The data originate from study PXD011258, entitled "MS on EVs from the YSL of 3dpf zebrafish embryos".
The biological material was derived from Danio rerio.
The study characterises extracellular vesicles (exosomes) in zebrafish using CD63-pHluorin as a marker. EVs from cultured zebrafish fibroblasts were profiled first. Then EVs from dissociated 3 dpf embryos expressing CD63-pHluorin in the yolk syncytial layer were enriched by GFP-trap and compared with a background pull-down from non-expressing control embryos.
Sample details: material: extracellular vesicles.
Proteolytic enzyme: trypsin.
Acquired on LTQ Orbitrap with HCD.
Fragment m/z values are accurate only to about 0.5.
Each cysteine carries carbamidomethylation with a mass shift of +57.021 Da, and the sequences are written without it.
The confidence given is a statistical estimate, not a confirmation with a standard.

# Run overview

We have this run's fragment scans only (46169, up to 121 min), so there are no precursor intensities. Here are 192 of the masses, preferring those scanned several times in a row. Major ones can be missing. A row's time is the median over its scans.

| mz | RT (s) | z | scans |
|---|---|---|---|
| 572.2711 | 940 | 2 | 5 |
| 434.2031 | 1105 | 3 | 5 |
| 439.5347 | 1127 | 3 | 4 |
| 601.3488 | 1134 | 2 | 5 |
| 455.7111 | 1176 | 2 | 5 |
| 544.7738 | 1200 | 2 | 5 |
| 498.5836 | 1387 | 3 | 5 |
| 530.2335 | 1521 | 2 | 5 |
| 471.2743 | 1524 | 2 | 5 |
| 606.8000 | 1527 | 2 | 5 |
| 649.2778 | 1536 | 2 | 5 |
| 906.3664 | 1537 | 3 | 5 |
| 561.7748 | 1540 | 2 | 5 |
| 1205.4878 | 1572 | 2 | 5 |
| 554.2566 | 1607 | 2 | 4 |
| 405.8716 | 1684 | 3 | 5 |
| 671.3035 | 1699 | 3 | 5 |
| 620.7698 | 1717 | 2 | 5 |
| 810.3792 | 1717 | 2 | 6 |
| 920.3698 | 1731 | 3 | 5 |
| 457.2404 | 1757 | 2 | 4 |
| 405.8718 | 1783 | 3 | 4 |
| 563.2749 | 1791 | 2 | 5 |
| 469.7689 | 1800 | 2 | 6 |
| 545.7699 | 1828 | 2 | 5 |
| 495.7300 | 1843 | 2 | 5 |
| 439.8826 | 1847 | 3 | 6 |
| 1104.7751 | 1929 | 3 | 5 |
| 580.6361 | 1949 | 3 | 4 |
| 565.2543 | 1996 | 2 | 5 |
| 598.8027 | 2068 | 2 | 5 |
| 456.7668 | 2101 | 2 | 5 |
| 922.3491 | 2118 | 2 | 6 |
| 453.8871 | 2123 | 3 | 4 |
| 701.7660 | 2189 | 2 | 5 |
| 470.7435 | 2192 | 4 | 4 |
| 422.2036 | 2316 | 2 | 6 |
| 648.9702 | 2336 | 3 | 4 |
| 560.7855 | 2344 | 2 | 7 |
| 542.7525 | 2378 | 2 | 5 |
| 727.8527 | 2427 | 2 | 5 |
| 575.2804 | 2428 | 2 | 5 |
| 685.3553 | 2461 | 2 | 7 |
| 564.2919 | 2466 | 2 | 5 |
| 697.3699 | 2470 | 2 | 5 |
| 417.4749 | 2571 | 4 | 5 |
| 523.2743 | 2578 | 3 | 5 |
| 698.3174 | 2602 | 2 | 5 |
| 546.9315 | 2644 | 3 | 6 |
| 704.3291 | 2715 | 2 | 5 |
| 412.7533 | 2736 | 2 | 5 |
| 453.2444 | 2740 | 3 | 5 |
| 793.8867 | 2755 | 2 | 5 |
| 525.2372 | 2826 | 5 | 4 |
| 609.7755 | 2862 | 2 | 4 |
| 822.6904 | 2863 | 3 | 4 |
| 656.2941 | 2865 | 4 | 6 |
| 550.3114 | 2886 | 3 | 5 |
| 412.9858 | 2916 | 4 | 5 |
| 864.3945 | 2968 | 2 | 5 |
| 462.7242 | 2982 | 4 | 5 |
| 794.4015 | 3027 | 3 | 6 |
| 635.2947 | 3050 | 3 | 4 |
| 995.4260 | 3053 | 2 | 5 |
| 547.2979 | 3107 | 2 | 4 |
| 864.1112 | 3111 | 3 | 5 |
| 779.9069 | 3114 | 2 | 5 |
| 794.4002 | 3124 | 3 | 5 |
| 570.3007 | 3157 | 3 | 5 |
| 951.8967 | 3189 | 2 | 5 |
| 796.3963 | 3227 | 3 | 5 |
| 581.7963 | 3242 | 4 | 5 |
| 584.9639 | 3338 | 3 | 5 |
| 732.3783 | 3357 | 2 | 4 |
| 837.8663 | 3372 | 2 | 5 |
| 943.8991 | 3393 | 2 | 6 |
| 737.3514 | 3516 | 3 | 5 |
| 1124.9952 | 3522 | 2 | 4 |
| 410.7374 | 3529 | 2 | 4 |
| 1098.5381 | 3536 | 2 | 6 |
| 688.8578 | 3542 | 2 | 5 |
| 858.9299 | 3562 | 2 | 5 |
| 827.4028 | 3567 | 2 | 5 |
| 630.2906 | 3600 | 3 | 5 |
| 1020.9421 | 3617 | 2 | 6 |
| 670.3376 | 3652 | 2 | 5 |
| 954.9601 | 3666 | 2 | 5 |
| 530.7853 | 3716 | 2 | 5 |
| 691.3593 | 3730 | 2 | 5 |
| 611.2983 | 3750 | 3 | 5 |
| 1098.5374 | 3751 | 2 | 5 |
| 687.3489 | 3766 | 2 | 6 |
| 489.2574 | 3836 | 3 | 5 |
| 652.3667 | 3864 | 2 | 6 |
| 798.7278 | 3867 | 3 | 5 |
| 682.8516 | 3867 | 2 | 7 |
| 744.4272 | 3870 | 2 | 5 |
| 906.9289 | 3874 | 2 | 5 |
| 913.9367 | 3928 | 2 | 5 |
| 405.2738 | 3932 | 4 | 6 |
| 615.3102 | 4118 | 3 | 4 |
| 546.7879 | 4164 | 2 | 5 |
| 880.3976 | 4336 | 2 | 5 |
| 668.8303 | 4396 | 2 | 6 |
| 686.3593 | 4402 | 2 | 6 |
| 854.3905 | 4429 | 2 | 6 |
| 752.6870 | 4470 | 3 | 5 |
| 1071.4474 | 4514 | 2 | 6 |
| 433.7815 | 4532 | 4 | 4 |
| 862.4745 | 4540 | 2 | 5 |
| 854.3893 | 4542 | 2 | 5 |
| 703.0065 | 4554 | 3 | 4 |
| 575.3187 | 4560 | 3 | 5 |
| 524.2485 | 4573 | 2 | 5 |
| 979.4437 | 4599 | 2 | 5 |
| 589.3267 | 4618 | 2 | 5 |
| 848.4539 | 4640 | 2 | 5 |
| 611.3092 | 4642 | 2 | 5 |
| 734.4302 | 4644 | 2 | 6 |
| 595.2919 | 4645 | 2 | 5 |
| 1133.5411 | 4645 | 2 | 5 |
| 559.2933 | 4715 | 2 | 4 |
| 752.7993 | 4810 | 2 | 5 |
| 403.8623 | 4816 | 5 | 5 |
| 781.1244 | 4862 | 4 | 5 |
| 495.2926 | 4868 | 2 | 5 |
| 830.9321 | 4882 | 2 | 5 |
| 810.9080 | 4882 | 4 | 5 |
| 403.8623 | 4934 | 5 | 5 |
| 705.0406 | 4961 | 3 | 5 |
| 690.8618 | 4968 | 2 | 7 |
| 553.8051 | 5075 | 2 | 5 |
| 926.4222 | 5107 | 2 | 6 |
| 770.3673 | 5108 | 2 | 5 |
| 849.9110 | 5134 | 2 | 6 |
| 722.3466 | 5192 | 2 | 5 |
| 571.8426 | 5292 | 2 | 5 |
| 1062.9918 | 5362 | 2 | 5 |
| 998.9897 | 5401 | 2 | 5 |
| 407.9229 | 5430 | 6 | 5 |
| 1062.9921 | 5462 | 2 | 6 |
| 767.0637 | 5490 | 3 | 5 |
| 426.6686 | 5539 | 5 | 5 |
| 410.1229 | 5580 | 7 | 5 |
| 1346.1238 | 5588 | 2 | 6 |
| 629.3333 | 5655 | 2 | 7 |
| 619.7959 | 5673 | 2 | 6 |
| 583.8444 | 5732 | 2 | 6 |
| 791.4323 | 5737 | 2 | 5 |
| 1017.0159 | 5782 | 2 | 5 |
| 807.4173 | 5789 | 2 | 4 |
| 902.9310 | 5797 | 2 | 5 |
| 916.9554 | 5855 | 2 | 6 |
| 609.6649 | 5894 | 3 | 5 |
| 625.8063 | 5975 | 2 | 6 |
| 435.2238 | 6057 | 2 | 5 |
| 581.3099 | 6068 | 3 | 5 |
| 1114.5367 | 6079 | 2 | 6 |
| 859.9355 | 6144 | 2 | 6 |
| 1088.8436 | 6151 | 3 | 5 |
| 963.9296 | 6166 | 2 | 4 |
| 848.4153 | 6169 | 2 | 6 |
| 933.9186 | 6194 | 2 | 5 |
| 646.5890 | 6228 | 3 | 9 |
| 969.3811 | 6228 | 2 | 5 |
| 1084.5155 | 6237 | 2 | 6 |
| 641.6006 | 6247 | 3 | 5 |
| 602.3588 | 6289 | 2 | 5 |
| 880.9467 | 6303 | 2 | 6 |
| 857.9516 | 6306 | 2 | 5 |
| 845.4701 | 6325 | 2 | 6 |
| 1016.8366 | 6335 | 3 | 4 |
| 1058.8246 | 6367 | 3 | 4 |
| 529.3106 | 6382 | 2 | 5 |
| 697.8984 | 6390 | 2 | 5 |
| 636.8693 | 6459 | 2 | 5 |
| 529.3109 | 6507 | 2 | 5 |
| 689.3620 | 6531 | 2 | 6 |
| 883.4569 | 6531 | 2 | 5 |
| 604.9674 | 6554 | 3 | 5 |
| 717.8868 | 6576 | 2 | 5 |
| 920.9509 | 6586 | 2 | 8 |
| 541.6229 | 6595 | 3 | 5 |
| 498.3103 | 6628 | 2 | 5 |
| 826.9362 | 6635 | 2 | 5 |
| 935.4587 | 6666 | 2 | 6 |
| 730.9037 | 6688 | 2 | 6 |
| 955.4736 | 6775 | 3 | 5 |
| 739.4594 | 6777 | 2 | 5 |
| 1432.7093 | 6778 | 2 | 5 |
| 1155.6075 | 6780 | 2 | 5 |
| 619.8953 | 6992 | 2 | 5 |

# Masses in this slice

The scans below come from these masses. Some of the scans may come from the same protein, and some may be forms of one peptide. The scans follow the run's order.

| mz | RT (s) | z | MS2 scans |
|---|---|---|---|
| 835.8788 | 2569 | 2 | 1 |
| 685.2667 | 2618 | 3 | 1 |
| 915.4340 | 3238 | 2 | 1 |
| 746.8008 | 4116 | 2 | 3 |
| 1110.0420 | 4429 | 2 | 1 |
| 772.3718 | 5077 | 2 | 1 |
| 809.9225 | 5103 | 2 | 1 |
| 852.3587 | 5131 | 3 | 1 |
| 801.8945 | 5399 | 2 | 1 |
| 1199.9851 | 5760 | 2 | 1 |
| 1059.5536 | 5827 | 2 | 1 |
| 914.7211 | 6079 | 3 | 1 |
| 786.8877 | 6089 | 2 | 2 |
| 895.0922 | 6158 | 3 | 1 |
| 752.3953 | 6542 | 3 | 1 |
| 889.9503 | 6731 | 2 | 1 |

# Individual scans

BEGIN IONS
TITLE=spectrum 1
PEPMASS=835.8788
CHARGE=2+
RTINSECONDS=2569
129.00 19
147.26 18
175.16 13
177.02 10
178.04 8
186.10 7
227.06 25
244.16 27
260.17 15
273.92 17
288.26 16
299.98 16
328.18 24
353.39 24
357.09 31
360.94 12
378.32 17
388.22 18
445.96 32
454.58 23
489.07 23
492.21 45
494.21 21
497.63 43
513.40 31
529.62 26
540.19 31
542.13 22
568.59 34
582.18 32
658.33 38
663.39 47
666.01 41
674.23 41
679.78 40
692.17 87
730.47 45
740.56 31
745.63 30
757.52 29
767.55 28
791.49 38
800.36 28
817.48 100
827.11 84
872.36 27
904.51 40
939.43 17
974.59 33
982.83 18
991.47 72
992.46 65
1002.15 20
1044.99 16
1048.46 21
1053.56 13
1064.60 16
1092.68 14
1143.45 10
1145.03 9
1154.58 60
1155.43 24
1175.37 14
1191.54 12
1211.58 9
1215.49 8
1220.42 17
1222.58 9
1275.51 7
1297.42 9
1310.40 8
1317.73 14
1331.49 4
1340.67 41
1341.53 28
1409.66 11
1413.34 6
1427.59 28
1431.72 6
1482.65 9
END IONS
Proposed peptides:
1. QDSGEYSLVAENSSGK, 99%
From: Titin isoform X4 (ttn.1, A0AC58GHI6)
Explained peaks: y7 = 692.17, precursor-H2O^2 = 827.11, y10 = 991.47, y11 = 1154.58, y5 = 492.21, y13 = 1340.67, y9 = 904.51, y8 = 791.49, y13 isotope = 1341.53, y14 = 1427.59, b2 = 244.16, b2-NH3 = 227.06, y11 isotope = 1155.43, y1-H2O = 129.00, b4 = 388.22, y4 = 378.32, y14-H2O = 1409.66, b12-H2O = 1275.51, y2-H2O = 186.10

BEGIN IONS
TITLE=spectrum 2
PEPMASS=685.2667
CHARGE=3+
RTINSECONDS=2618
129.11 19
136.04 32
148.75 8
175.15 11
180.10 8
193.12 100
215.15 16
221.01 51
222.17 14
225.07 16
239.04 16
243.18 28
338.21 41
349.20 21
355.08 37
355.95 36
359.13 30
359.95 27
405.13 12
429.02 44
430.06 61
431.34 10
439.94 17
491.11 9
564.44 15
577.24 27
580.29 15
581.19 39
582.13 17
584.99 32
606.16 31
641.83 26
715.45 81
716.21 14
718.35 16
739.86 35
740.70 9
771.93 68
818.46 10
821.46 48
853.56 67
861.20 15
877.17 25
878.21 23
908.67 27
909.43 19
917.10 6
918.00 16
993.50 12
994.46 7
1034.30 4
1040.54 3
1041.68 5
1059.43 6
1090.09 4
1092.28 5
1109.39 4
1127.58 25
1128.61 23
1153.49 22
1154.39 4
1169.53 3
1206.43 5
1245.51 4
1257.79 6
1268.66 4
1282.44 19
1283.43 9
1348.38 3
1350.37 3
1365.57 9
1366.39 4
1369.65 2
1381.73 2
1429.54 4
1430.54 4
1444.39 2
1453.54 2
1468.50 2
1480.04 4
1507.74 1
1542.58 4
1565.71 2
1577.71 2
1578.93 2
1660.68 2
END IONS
Proposed peptides:
1. GYQYLM[Oxidation]ECDCHGGEYR, 99%
From: Crystallin, beta A1b (cryba1b, Q6DGY4)
Explained peaks: a2 = 193.12, y11^2 = 715.45, y12^2 = 771.93, y13^2 = 853.56, b2 = 221.01, y2 = 338.21, y5 = 581.19, immonium Y = 136.04, y9^2 = 577.24, y10^2 = 641.83, y9 = 1153.49, b3 = 349.20, y10 = 1282.44, y5 isotope = 582.13, y7^2 = 439.94, y6 = 718.35, y7-NH3 = 861.20, y8 = 993.50, y1 = 175.15, y10 isotope = 1283.43, y8 isotope = 994.46, y14^2 = 917.10, y9 isotope = 1154.39, y11 = 1429.54, y11 isotope = 1430.54, y12 = 1542.58

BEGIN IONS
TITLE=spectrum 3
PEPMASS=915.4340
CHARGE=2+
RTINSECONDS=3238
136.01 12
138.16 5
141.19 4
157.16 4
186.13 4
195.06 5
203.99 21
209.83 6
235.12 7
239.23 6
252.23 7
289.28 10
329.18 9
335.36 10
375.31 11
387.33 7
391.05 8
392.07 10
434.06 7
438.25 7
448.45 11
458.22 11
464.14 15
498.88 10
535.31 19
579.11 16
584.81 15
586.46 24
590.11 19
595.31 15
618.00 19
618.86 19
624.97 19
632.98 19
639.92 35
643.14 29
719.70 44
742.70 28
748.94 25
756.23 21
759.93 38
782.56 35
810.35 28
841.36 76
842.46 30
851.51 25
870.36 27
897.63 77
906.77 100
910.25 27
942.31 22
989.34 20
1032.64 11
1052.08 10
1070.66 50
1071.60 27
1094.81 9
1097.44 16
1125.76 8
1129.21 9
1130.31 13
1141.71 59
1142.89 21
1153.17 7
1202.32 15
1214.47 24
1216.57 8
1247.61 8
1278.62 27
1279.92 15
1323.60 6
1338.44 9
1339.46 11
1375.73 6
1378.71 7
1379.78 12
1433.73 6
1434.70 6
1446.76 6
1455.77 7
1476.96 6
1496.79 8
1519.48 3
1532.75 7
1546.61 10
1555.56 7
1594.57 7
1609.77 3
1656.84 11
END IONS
Proposed peptides:
1. [Acetyl]-EYGCHAQTPQIQSIR, 70%
From: Crystallin, beta A1b (cryba1b, Q6DGY4), if the peptide is right
Explained peaks: precursor-H2O^2 = 906.77, y7 = 841.36, y10 = 1141.71, y9 = 1070.66, y12^2 = 719.70, b6 = 759.93, y11^2 = 639.92, y7 isotope = 842.46, y9 isotope = 1071.60, b7-H2O = 870.36, y11 = 1278.62, b10 = 1214.47, y8 = 942.31, y10 isotope = 1142.89, b8 = 989.34, immonium Y = 136.01, y3 = 375.31, b3 = 392.07, b12 = 1455.77, y1-H2O = 157.16

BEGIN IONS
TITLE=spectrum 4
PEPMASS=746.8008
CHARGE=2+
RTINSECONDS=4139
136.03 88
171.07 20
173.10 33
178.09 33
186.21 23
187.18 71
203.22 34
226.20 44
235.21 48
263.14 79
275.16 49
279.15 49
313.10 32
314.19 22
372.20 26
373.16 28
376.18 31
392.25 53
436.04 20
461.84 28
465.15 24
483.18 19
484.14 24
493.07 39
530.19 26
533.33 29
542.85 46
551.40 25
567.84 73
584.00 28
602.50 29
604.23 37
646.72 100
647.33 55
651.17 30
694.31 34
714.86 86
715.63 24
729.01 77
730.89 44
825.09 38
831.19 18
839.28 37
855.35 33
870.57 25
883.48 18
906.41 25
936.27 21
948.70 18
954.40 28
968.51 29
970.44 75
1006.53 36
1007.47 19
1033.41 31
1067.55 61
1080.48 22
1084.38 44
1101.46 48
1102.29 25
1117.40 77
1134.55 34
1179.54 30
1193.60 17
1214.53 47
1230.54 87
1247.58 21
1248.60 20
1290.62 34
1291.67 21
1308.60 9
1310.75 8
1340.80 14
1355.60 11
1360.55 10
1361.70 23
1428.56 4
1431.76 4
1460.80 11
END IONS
Proposed peptides:
1. M[Oxidation]MLFDCENMTGK, 50%
2. MM[Oxidation]LFDCENMTGK, 35%
From: Crystallin, beta A1b (cryba1b, Q6DGY4)
Explained peaks (best match): b3 = 392.25, b2 = 279.15, y9 = 1101.46, y10 = 1214.53, y7 = 839.28, y5-NH3 = 533.33, y8 = 954.40, y9 isotope = 1102.29, y9^2 = 551.40, y2-H2O = 186.21, y4 = 436.04

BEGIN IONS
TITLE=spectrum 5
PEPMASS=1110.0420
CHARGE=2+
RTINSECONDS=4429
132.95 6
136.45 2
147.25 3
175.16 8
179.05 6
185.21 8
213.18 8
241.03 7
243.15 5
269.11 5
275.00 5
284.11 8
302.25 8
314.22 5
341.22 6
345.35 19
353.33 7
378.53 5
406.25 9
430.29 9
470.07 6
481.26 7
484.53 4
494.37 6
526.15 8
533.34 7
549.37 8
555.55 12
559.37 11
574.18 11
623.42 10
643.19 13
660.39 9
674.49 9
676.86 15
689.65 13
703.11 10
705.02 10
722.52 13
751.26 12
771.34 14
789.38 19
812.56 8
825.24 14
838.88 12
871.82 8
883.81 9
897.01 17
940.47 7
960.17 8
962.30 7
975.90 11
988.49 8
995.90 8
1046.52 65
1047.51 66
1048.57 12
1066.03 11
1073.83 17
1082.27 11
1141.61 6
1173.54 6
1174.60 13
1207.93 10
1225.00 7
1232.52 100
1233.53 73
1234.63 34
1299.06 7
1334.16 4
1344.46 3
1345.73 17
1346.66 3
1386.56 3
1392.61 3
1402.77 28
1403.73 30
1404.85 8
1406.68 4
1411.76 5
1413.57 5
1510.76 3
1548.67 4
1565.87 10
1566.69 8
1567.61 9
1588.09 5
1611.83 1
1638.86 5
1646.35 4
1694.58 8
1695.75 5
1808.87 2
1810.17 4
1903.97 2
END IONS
Proposed peptides:
1. VLAQNQYGIGEPCETVDAVR, 99%
From: Titin isoform X4 (ttn.1, A0AC58GHI6)
Explained peaks: y11 = 1232.52, y11 isotope = 1233.53, y9 = 1046.52, y13 isotope = 1403.73, y13 = 1402.77, y7 = 789.38, y3 = 345.35, y12 = 1345.73, y7-H2O = 771.34, y5 = 559.37, y14 = 1565.87, y6 = 660.39, y14 isotope = 1566.69, b3 = 284.11, y1 = 175.16, a2 = 185.21, b2 = 213.18, b5 = 526.15, b11 = 1173.54, b13-NH3 = 1413.57, y14-NH3 = 1548.67, y12 isotope = 1346.66

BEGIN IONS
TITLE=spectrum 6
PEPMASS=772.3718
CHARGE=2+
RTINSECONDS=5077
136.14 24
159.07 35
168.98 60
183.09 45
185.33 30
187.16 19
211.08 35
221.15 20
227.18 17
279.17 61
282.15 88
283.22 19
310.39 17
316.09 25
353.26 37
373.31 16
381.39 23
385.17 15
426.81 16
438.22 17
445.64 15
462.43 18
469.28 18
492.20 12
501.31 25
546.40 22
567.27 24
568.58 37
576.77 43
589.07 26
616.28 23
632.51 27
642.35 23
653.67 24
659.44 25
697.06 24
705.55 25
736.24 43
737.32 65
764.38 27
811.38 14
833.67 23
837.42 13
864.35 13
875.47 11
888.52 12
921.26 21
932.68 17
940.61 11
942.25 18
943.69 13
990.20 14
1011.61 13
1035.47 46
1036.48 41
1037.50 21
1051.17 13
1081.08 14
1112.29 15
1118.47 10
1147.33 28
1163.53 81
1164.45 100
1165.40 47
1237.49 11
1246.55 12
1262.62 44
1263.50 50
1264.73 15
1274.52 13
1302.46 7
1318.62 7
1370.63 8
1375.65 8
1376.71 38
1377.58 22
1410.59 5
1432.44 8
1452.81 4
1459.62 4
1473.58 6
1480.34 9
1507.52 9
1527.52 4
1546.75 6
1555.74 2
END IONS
Proposed peptides:
1. APLVQNCEYFFR, 99%
From: Titin isoform X4 (ttn.1, A0AC58GHI6)
Explained peaks: b3 = 282.15, y8 = 1163.53, y11^2 = 737.32, b2 = 168.98, y7 = 1035.47, y9 = 1262.62, a4 = 353.26, immonium Y = 136.14, b4 = 381.39, y3 = 469.28, y10 = 1375.65

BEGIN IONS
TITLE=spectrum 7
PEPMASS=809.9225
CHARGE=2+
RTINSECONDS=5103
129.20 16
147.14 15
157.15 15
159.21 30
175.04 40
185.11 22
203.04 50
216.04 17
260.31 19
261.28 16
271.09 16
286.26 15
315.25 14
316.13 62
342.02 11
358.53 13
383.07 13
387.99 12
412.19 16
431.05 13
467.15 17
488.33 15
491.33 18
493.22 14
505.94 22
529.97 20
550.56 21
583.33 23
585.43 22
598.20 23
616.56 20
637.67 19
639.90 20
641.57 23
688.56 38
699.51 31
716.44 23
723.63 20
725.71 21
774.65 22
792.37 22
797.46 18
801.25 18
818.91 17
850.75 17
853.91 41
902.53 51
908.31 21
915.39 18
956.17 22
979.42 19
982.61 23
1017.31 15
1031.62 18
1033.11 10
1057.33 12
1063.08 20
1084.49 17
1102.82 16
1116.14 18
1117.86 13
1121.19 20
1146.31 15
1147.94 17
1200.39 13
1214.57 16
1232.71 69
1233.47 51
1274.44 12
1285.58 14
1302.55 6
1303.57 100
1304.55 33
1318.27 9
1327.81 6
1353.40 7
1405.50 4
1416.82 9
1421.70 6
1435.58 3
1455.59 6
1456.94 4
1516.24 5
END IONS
Proposed peptides:
1. AMIASNEDVSELVIK, 99%
From: Titin isoform X4 (ttn.1, A0AC58GHI6)
Explained peaks: y12 = 1303.57, y11 = 1232.71, b3 = 316.13, y8 = 902.53, b2 = 203.04, a2 = 175.04, y6 = 688.56, y12 isotope = 1304.55, y5-H2O = 583.33, y14^2 = 774.65, b2-H2O = 185.11, y2 = 260.31, y9 = 1031.62, y1-H2O = 129.20, y11-H2O = 1214.57, y1 = 147.14, y12-H2O = 1285.58, y13 = 1416.82, b14-NH3 = 1455.59

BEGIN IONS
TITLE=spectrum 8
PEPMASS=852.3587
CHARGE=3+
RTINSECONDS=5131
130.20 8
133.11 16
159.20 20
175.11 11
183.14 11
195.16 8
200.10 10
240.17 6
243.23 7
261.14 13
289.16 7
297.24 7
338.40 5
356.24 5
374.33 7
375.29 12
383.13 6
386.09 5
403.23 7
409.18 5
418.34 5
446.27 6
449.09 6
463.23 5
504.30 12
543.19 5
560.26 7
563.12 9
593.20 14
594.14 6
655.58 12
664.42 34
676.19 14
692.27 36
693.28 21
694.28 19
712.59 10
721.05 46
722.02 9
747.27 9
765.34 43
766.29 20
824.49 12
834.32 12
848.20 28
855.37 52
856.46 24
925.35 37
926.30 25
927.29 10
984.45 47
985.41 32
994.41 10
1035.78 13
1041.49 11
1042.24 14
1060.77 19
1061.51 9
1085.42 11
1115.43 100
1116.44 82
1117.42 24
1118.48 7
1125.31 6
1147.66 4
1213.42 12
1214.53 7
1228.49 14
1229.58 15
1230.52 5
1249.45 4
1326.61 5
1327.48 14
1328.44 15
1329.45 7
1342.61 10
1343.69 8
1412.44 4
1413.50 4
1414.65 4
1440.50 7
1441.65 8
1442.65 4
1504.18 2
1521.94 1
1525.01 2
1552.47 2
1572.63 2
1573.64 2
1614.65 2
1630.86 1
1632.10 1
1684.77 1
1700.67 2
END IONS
Proposed peptides:
1. RCEFTACCQNIMEYGMETVR, 99%
From: Crystallin, beta A1b (cryba1b, Q6DGY4)
Explained peaks: y9 = 1115.43, y9 isotope = 1116.44, y7 = 855.37, y8 = 984.45, b11^2 = 721.05, b6 = 765.34, b7 = 925.35, y6 = 692.27, b10^2 = 664.42, y8 isotope = 985.41, b7 isotope = 926.30, y7 isotope = 856.46, y6 isotope = 693.28, b2^2 = 159.20, b6 isotope = 766.29, b10 isotope = 1328.44, y10 = 1228.49, b10 = 1327.48, b5-H2O = 676.19, b4 = 593.20, b9 = 1213.42, y3 = 375.29, y4 = 504.30, b8 = 1085.42, y1 = 175.11, y11 = 1342.61, b6-H2O = 747.27, b11 isotope = 1441.65, y11 isotope = 1343.69, b11 = 1440.50, a2 = 289.16, b9 isotope = 1214.53, b4^2 = 297.24, b4 isotope = 594.14, b6^2 = 383.13, b3 = 446.27, b8^2 = 543.19, b7^2 = 463.23, b13 = 1700.67

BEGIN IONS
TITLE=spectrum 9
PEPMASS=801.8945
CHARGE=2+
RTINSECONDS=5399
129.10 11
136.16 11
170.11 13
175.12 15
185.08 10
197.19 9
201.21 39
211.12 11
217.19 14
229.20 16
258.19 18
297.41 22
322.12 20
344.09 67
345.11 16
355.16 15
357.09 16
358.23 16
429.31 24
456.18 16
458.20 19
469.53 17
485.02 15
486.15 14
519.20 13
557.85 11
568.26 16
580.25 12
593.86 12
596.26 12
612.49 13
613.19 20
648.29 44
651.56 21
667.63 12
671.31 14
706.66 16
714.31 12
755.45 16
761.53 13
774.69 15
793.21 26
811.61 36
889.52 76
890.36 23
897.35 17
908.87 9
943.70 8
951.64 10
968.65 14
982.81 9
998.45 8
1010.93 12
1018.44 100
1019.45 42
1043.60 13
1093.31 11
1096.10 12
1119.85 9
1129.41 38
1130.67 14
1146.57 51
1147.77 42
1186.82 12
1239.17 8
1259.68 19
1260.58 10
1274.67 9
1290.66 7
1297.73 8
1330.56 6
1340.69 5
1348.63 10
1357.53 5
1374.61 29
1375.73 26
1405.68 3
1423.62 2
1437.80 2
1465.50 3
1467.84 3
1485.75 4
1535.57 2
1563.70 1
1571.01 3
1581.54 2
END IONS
Proposed peptides:
1. VEDLQEGAIYYFR, 99%
From: Titin isoform X4 (ttn.1, A0AC58GHI6)
Explained peaks: y8 = 1018.44, y7 = 889.52, b3 = 344.09, y9 = 1146.57, y4 = 648.29, y8 isotope = 1019.45, y9 isotope = 1147.77, a2 = 201.21, y11 = 1374.61, y11 isotope = 1375.73, y7 isotope = 890.36, y2 = 322.12, y10 = 1259.68, b2 = 229.20, b5-NH3 = 568.26, y1 = 175.12, b6 = 714.31, b2-H2O = 211.12, immonium Y = 136.16, y10 isotope = 1260.58, y11-NH3 = 1357.53, y12-H2O = 1485.75

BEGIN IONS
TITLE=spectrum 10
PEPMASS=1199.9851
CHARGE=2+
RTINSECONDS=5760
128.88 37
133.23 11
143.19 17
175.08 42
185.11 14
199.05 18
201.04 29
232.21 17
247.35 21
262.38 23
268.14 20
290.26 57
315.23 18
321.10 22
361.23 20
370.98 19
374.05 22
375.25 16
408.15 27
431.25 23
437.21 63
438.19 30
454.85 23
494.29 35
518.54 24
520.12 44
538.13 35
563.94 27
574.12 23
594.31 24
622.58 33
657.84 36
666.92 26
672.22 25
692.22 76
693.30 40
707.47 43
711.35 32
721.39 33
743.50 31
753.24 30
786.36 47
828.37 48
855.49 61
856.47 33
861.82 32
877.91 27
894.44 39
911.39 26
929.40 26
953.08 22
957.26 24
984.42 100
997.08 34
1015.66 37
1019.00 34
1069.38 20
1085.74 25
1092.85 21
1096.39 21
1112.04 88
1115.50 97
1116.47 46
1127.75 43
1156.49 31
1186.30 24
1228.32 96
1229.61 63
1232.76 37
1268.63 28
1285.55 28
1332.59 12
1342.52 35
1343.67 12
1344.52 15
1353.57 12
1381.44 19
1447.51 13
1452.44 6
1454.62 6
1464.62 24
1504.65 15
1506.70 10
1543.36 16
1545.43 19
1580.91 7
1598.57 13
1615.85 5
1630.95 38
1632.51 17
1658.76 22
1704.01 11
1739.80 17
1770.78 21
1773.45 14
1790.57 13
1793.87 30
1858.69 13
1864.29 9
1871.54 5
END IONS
Relative to scan 8, the neutral mass is about 156.10 Da lighter. The peaks in common include that scan's y1, y6, y7, y8, y9, y10 and y11. Shifted by that mass: scan 8's b3 to 290.26 (b2 here), b4 to 437.21 (b3 here), b8 to 929.40 (b7 here).
Proposed peptides:
1. CEFTACCQNIMEYGMETVR, 99%
From: Crystallin, beta A1b (cryba1b, Q6DGY4)
Explained peaks: y8 = 984.42, y9 = 1115.50, y10 = 1228.32, y6 = 692.22, b3 = 437.21, y7 = 855.49, b2 = 290.26, y9 isotope = 1116.47, b4-H2O = 520.12, y1 = 175.08, y6 isotope = 693.30, y13 = 1630.95, b4 = 538.13, y11 = 1342.52, y7 isotope = 856.47, b7-H2O = 911.39, b7 = 929.40, y14 = 1790.57, y11 isotope = 1343.67, y12-H2O = 1452.44

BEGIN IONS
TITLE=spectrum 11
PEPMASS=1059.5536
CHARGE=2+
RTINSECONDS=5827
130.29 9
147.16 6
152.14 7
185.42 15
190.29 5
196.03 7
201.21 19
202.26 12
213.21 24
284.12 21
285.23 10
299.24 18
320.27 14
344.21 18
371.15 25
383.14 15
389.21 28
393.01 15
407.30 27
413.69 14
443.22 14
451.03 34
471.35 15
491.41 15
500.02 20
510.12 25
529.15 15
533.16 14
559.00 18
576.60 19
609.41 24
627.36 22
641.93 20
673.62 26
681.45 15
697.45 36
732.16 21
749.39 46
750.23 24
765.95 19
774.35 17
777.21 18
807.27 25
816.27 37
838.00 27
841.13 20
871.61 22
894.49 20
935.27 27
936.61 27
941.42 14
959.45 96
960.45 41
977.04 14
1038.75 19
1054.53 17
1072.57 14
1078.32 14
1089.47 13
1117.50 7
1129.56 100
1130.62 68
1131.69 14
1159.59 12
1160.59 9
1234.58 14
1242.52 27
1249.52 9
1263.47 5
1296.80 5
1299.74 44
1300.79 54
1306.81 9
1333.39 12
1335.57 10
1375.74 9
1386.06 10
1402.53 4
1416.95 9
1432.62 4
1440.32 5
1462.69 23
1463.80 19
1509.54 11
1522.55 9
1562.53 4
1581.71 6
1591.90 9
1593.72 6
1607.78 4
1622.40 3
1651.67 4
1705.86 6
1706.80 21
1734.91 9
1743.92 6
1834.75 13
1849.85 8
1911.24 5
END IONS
Proposed peptides:
1. VLAENEYGIGLPIETGESVK, 99%
From: Titin isoform X4 (ttn.1, A0AC58GHI6)
Explained peaks: y11 = 1129.56, y9 = 959.45, y11 isotope = 1130.62, y7 = 749.39, y13 = 1299.74, y9 isotope = 960.45, y12 = 1242.52, b5-NH3 = 510.12, b2 = 213.21, y7 isotope = 750.23, y14 = 1462.69, b3 = 284.12, y14^2 or y7-NH3 = 732.16, y14 isotope = 1463.80, y10-H2O = 1054.53, y9-H2O = 941.42, y10 = 1072.57, y17 = 1834.75, b11 = 1159.59, y15 = 1591.90, b11 isotope = 1160.59, b2-NH3 = 196.03, y1 = 147.16, b15-H2O = 1581.71, y16 = 1705.86

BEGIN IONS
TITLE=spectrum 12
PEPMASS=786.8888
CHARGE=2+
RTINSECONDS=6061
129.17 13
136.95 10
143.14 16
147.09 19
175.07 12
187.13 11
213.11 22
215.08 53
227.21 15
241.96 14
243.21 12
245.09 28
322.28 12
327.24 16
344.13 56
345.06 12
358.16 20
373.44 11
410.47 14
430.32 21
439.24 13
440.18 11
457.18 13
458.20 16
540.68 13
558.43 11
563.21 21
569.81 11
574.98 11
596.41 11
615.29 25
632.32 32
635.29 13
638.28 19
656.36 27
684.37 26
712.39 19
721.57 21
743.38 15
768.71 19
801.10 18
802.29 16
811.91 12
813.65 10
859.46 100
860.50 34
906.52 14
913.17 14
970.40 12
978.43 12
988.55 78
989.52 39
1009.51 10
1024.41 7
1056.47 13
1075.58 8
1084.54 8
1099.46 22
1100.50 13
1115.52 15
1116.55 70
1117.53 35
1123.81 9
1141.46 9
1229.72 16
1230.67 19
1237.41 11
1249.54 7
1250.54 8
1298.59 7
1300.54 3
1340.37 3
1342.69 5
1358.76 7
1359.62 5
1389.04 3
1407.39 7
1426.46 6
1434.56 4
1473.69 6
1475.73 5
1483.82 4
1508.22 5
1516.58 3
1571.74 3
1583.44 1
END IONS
Proposed peptides:
1. VDELQEGGIFYFR, 99%
From: Titin isoform X4 (ttn.1, A0AC58GHI6)
Explained peaks: y7 = 859.46, y8 = 988.55, y9 = 1116.55, b3 = 344.13, b2 = 215.08, y8 isotope = 989.52, y9 isotope = 1117.53, y7 isotope = 860.50, y4 = 632.32, y4-NH3 or y10^2 = 615.29, y7^2 = 430.32, y10 = 1229.72, a7 = 743.38, b4-H2O = 439.24, b4 = 457.18, y2 = 322.28, y1 = 175.07, a2 = 187.13, y11 = 1358.76, y12 = 1473.69, y11 isotope = 1359.62

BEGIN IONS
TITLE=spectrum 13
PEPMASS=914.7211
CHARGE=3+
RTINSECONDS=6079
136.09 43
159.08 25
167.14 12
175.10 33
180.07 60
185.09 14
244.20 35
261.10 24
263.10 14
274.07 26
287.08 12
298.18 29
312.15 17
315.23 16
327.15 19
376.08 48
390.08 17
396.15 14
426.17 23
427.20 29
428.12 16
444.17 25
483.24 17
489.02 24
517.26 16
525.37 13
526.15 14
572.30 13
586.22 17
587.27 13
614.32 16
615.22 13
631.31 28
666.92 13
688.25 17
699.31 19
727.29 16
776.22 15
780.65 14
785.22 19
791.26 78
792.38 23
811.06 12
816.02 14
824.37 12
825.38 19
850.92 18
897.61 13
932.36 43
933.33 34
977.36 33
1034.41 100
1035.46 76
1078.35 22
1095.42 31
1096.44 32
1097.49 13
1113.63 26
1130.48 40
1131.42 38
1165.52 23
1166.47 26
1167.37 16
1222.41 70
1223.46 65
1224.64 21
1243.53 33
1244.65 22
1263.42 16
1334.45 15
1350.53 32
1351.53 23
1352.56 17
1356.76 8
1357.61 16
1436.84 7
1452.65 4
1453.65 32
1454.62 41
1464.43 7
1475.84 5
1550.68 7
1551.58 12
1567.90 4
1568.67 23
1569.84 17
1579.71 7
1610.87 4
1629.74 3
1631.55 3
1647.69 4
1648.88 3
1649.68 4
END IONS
Proposed peptides:
1. QWEVCNDYPSLQGMGWCNNEVR, 99%
From: Crystallin, beta A1b (cryba1b, Q6DGY4)
Explained peaks: y8 = 1034.41, y6 = 791.26, y8 isotope = 1035.46, y10 = 1222.41, y10 isotope = 1223.46, b7 = 932.36, immonium Y = 136.09, y7 = 977.36, y1 = 175.10, y11 = 1350.53, b8 = 1095.42, b2-NH3 = 298.18, b3-NH3 = 427.20, y5 = 631.31, y2 = 274.07, b18^2 = 1113.63, immonium W = 159.08, b3 = 444.17, y11 isotope = 1351.53, b3-H2O = 426.17, y9 = 1165.52, y6 isotope = 792.38, b8-NH3 = 1078.35, y4 = 517.26, y5-NH3 = 614.32, b2 = 315.23, y13^2 = 776.22, y6^2 = 396.15, b4-NH3 = 526.15, y11-H2O^2 = 666.92, y14^2 = 824.37, a2 = 287.08, y13 = 1550.68, y14 = 1647.69, y14-H2O = 1629.74, y14 isotope = 1648.88

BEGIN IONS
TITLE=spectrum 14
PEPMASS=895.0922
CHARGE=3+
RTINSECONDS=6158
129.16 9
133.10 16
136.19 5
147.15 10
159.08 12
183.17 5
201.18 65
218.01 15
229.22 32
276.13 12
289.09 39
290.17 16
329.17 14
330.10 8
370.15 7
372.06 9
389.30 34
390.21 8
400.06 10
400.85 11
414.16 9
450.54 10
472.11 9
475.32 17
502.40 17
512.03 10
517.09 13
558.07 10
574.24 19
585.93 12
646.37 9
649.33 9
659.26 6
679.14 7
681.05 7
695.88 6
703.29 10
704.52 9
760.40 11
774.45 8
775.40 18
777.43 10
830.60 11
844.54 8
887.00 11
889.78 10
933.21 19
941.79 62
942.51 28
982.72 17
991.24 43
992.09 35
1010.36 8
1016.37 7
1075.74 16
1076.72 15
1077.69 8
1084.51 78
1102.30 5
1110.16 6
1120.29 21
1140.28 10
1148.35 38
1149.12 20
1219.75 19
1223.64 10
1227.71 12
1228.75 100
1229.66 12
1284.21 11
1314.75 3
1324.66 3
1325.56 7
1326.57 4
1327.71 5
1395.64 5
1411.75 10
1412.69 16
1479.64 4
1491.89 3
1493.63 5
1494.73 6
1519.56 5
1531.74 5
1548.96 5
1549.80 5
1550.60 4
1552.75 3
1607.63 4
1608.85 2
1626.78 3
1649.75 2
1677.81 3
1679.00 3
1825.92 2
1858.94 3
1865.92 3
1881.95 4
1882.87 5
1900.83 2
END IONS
Proposed peptides:
1. VECGAWVGFEHSTFNGQQFILEK, 99%
From: Crystallin, beta A1b (cryba1b, Q6DGY4)
Explained peaks: y18^2 = 1084.51, a2 = 201.18, y16^2 = 941.79, y17^2 = 991.24, y20^2 or b20^2 = 1148.35, y3 = 389.30, b2 = 229.22, y4 = 502.40, y13^3 or b5 = 517.09, y2 = 276.13, immonium W = 159.08, y14-H2O^2 = 830.60, y1 = 147.15, y6 = 777.43, y10 = 1223.64, y12 = 1411.75, b6 = 703.29, y5 = 649.33, y1-H2O = 129.16, a7 = 774.45, y3 isotope = 390.21, y16 isotope = 1882.87, y13 = 1548.96, y13 isotope = 1549.80, y16 = 1881.95, b14 = 1607.63, y11 = 1324.66, y14 = 1677.81, y14 isotope = 1679.00

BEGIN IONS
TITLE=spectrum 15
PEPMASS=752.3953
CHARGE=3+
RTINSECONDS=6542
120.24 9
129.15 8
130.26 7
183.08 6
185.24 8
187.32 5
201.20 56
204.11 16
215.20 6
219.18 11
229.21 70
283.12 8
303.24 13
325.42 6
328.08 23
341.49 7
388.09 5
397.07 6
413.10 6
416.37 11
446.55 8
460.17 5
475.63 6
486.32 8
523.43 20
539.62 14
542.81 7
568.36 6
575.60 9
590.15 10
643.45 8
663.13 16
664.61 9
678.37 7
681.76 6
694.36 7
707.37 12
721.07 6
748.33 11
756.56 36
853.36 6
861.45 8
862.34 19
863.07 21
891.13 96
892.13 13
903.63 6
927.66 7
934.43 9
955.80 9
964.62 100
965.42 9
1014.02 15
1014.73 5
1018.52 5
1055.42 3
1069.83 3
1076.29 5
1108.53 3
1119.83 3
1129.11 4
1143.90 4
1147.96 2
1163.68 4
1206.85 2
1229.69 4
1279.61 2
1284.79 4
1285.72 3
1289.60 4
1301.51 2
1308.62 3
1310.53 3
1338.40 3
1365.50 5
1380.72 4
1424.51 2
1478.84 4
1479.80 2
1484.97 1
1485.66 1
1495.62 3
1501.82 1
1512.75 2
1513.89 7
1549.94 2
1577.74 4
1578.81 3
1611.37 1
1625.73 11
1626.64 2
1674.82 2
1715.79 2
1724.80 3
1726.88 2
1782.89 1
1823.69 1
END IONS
Proposed peptides:
1. DLVFGPDARPTFSSYSVLVGK, 98%
From: Titin isoform X4 (ttn.1, A0AC58GHI6)
Explained peaks: y18^2 = 964.62, y17^2 = 891.13, b2 = 229.21, a2 = 201.20, y14^2 = 756.56, b3 = 328.08, y2 = 204.11, y19^2 = 1014.02, y3 = 303.24, y7-NH3 or y14-NH3^2 = 748.33, y4 = 416.37, immonium F = 120.24, y18-H2O^2 = 955.80, y16^3 = 575.60, b9^2 = 486.32, y1-H2O = 129.15, y13^2 = 721.07, y12 = 1284.79, y12 isotope = 1285.72

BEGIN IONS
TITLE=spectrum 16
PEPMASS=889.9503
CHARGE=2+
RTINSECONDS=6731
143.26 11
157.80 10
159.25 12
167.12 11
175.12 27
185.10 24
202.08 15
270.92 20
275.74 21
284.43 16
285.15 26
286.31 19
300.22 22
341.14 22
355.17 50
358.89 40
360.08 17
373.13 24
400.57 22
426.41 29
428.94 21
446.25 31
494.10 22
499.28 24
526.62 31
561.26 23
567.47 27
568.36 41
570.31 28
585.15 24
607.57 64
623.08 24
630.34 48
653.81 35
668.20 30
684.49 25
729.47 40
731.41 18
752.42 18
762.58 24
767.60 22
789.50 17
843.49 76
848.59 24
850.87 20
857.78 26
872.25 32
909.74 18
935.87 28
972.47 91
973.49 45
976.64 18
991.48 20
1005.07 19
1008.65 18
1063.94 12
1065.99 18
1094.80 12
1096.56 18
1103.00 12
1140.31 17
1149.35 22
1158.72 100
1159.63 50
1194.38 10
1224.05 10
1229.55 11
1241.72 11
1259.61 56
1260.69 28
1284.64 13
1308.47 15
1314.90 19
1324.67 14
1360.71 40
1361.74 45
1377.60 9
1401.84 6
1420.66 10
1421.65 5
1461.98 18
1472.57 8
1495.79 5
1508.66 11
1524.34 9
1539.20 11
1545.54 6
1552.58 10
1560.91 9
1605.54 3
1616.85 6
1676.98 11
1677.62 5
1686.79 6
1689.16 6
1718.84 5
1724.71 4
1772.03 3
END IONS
Proposed peptides:
1. DTTTTTWENVAISLAR, 99%
From: Titin isoform X4 (ttn.1, A0AC58GHI6)
Explained peaks: y10 = 1158.72, y9 = 972.47, y8 = 843.49, y11 = 1259.61, y10 isotope = 1159.63, y6 = 630.34, y9 isotope = 973.49, y12 = 1360.71, y7 = 729.47, y4 = 446.25, y11 isotope = 1260.69, y1 = 175.12, b10 = 1149.35, y3-H2O = 341.14, y13^2 = 731.41, b13 = 1420.66, b13 isotope = 1421.65

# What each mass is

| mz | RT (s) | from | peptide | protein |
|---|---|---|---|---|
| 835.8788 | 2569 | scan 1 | QDSGEYSLVAENSSGK | ttn.1 |
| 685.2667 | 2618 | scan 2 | GYQYLM[Oxidation]ECDCHGGEYR | cryba1b |
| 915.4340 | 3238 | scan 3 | [Acetyl]-EYGCHAQTPQIQSIR (uncertain) | cryba1b, if the peptide is right |
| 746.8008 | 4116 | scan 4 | M[Oxidation]MLFDCENMTGK (site uncertain) | cryba1b |
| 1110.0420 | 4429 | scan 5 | VLAQNQYGIGEPCETVDAVR | ttn.1 |
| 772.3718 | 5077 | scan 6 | APLVQNCEYFFR | ttn.1 |
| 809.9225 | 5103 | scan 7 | AMIASNEDVSELVIK | ttn.1 |
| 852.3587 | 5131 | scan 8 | RCEFTACCQNIMEYGMETVR | cryba1b |
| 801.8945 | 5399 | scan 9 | VEDLQEGAIYYFR | ttn.1 |
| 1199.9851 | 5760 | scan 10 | CEFTACCQNIMEYGMETVR | cryba1b |
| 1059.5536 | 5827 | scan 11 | VLAENEYGIGLPIETGESVK | ttn.1 |
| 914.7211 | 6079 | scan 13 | QWEVCNDYPSLQGMGWCNNEVR | cryba1b |
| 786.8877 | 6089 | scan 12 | VDELQEGGIFYFR | ttn.1 |
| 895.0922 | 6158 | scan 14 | VECGAWVGFEHSTFNGQQFILEK | cryba1b |
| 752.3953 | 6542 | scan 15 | DLVFGPDARPTFSSYSVLVGK | ttn.1 |
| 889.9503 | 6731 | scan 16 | DTTTTTWENVAISLAR | ttn.1 |

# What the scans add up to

- Scans 1, 5, 6, 7, 9, 11, 12, 15 and 16: 9 peptides of Titin isoform X4 (ttn.1, A0AC58GHI6). These scans cover residues 12308-12319, 13250-13265, 14148-14167, 16316-16335, 17535-17555, 17674-17689, 19568-19580, 20647-20659 and 24488-24502 of its 27519 residues.
- Scans 2, 4, 8, 10, 13 and 14: 6 peptides of Crystallin, beta A1b (cryba1b, Q6DGY4). These scans cover residues 28-47, 51-73, 109-142 and 161-176 of its 198 residues. Scan 3 may belong here too.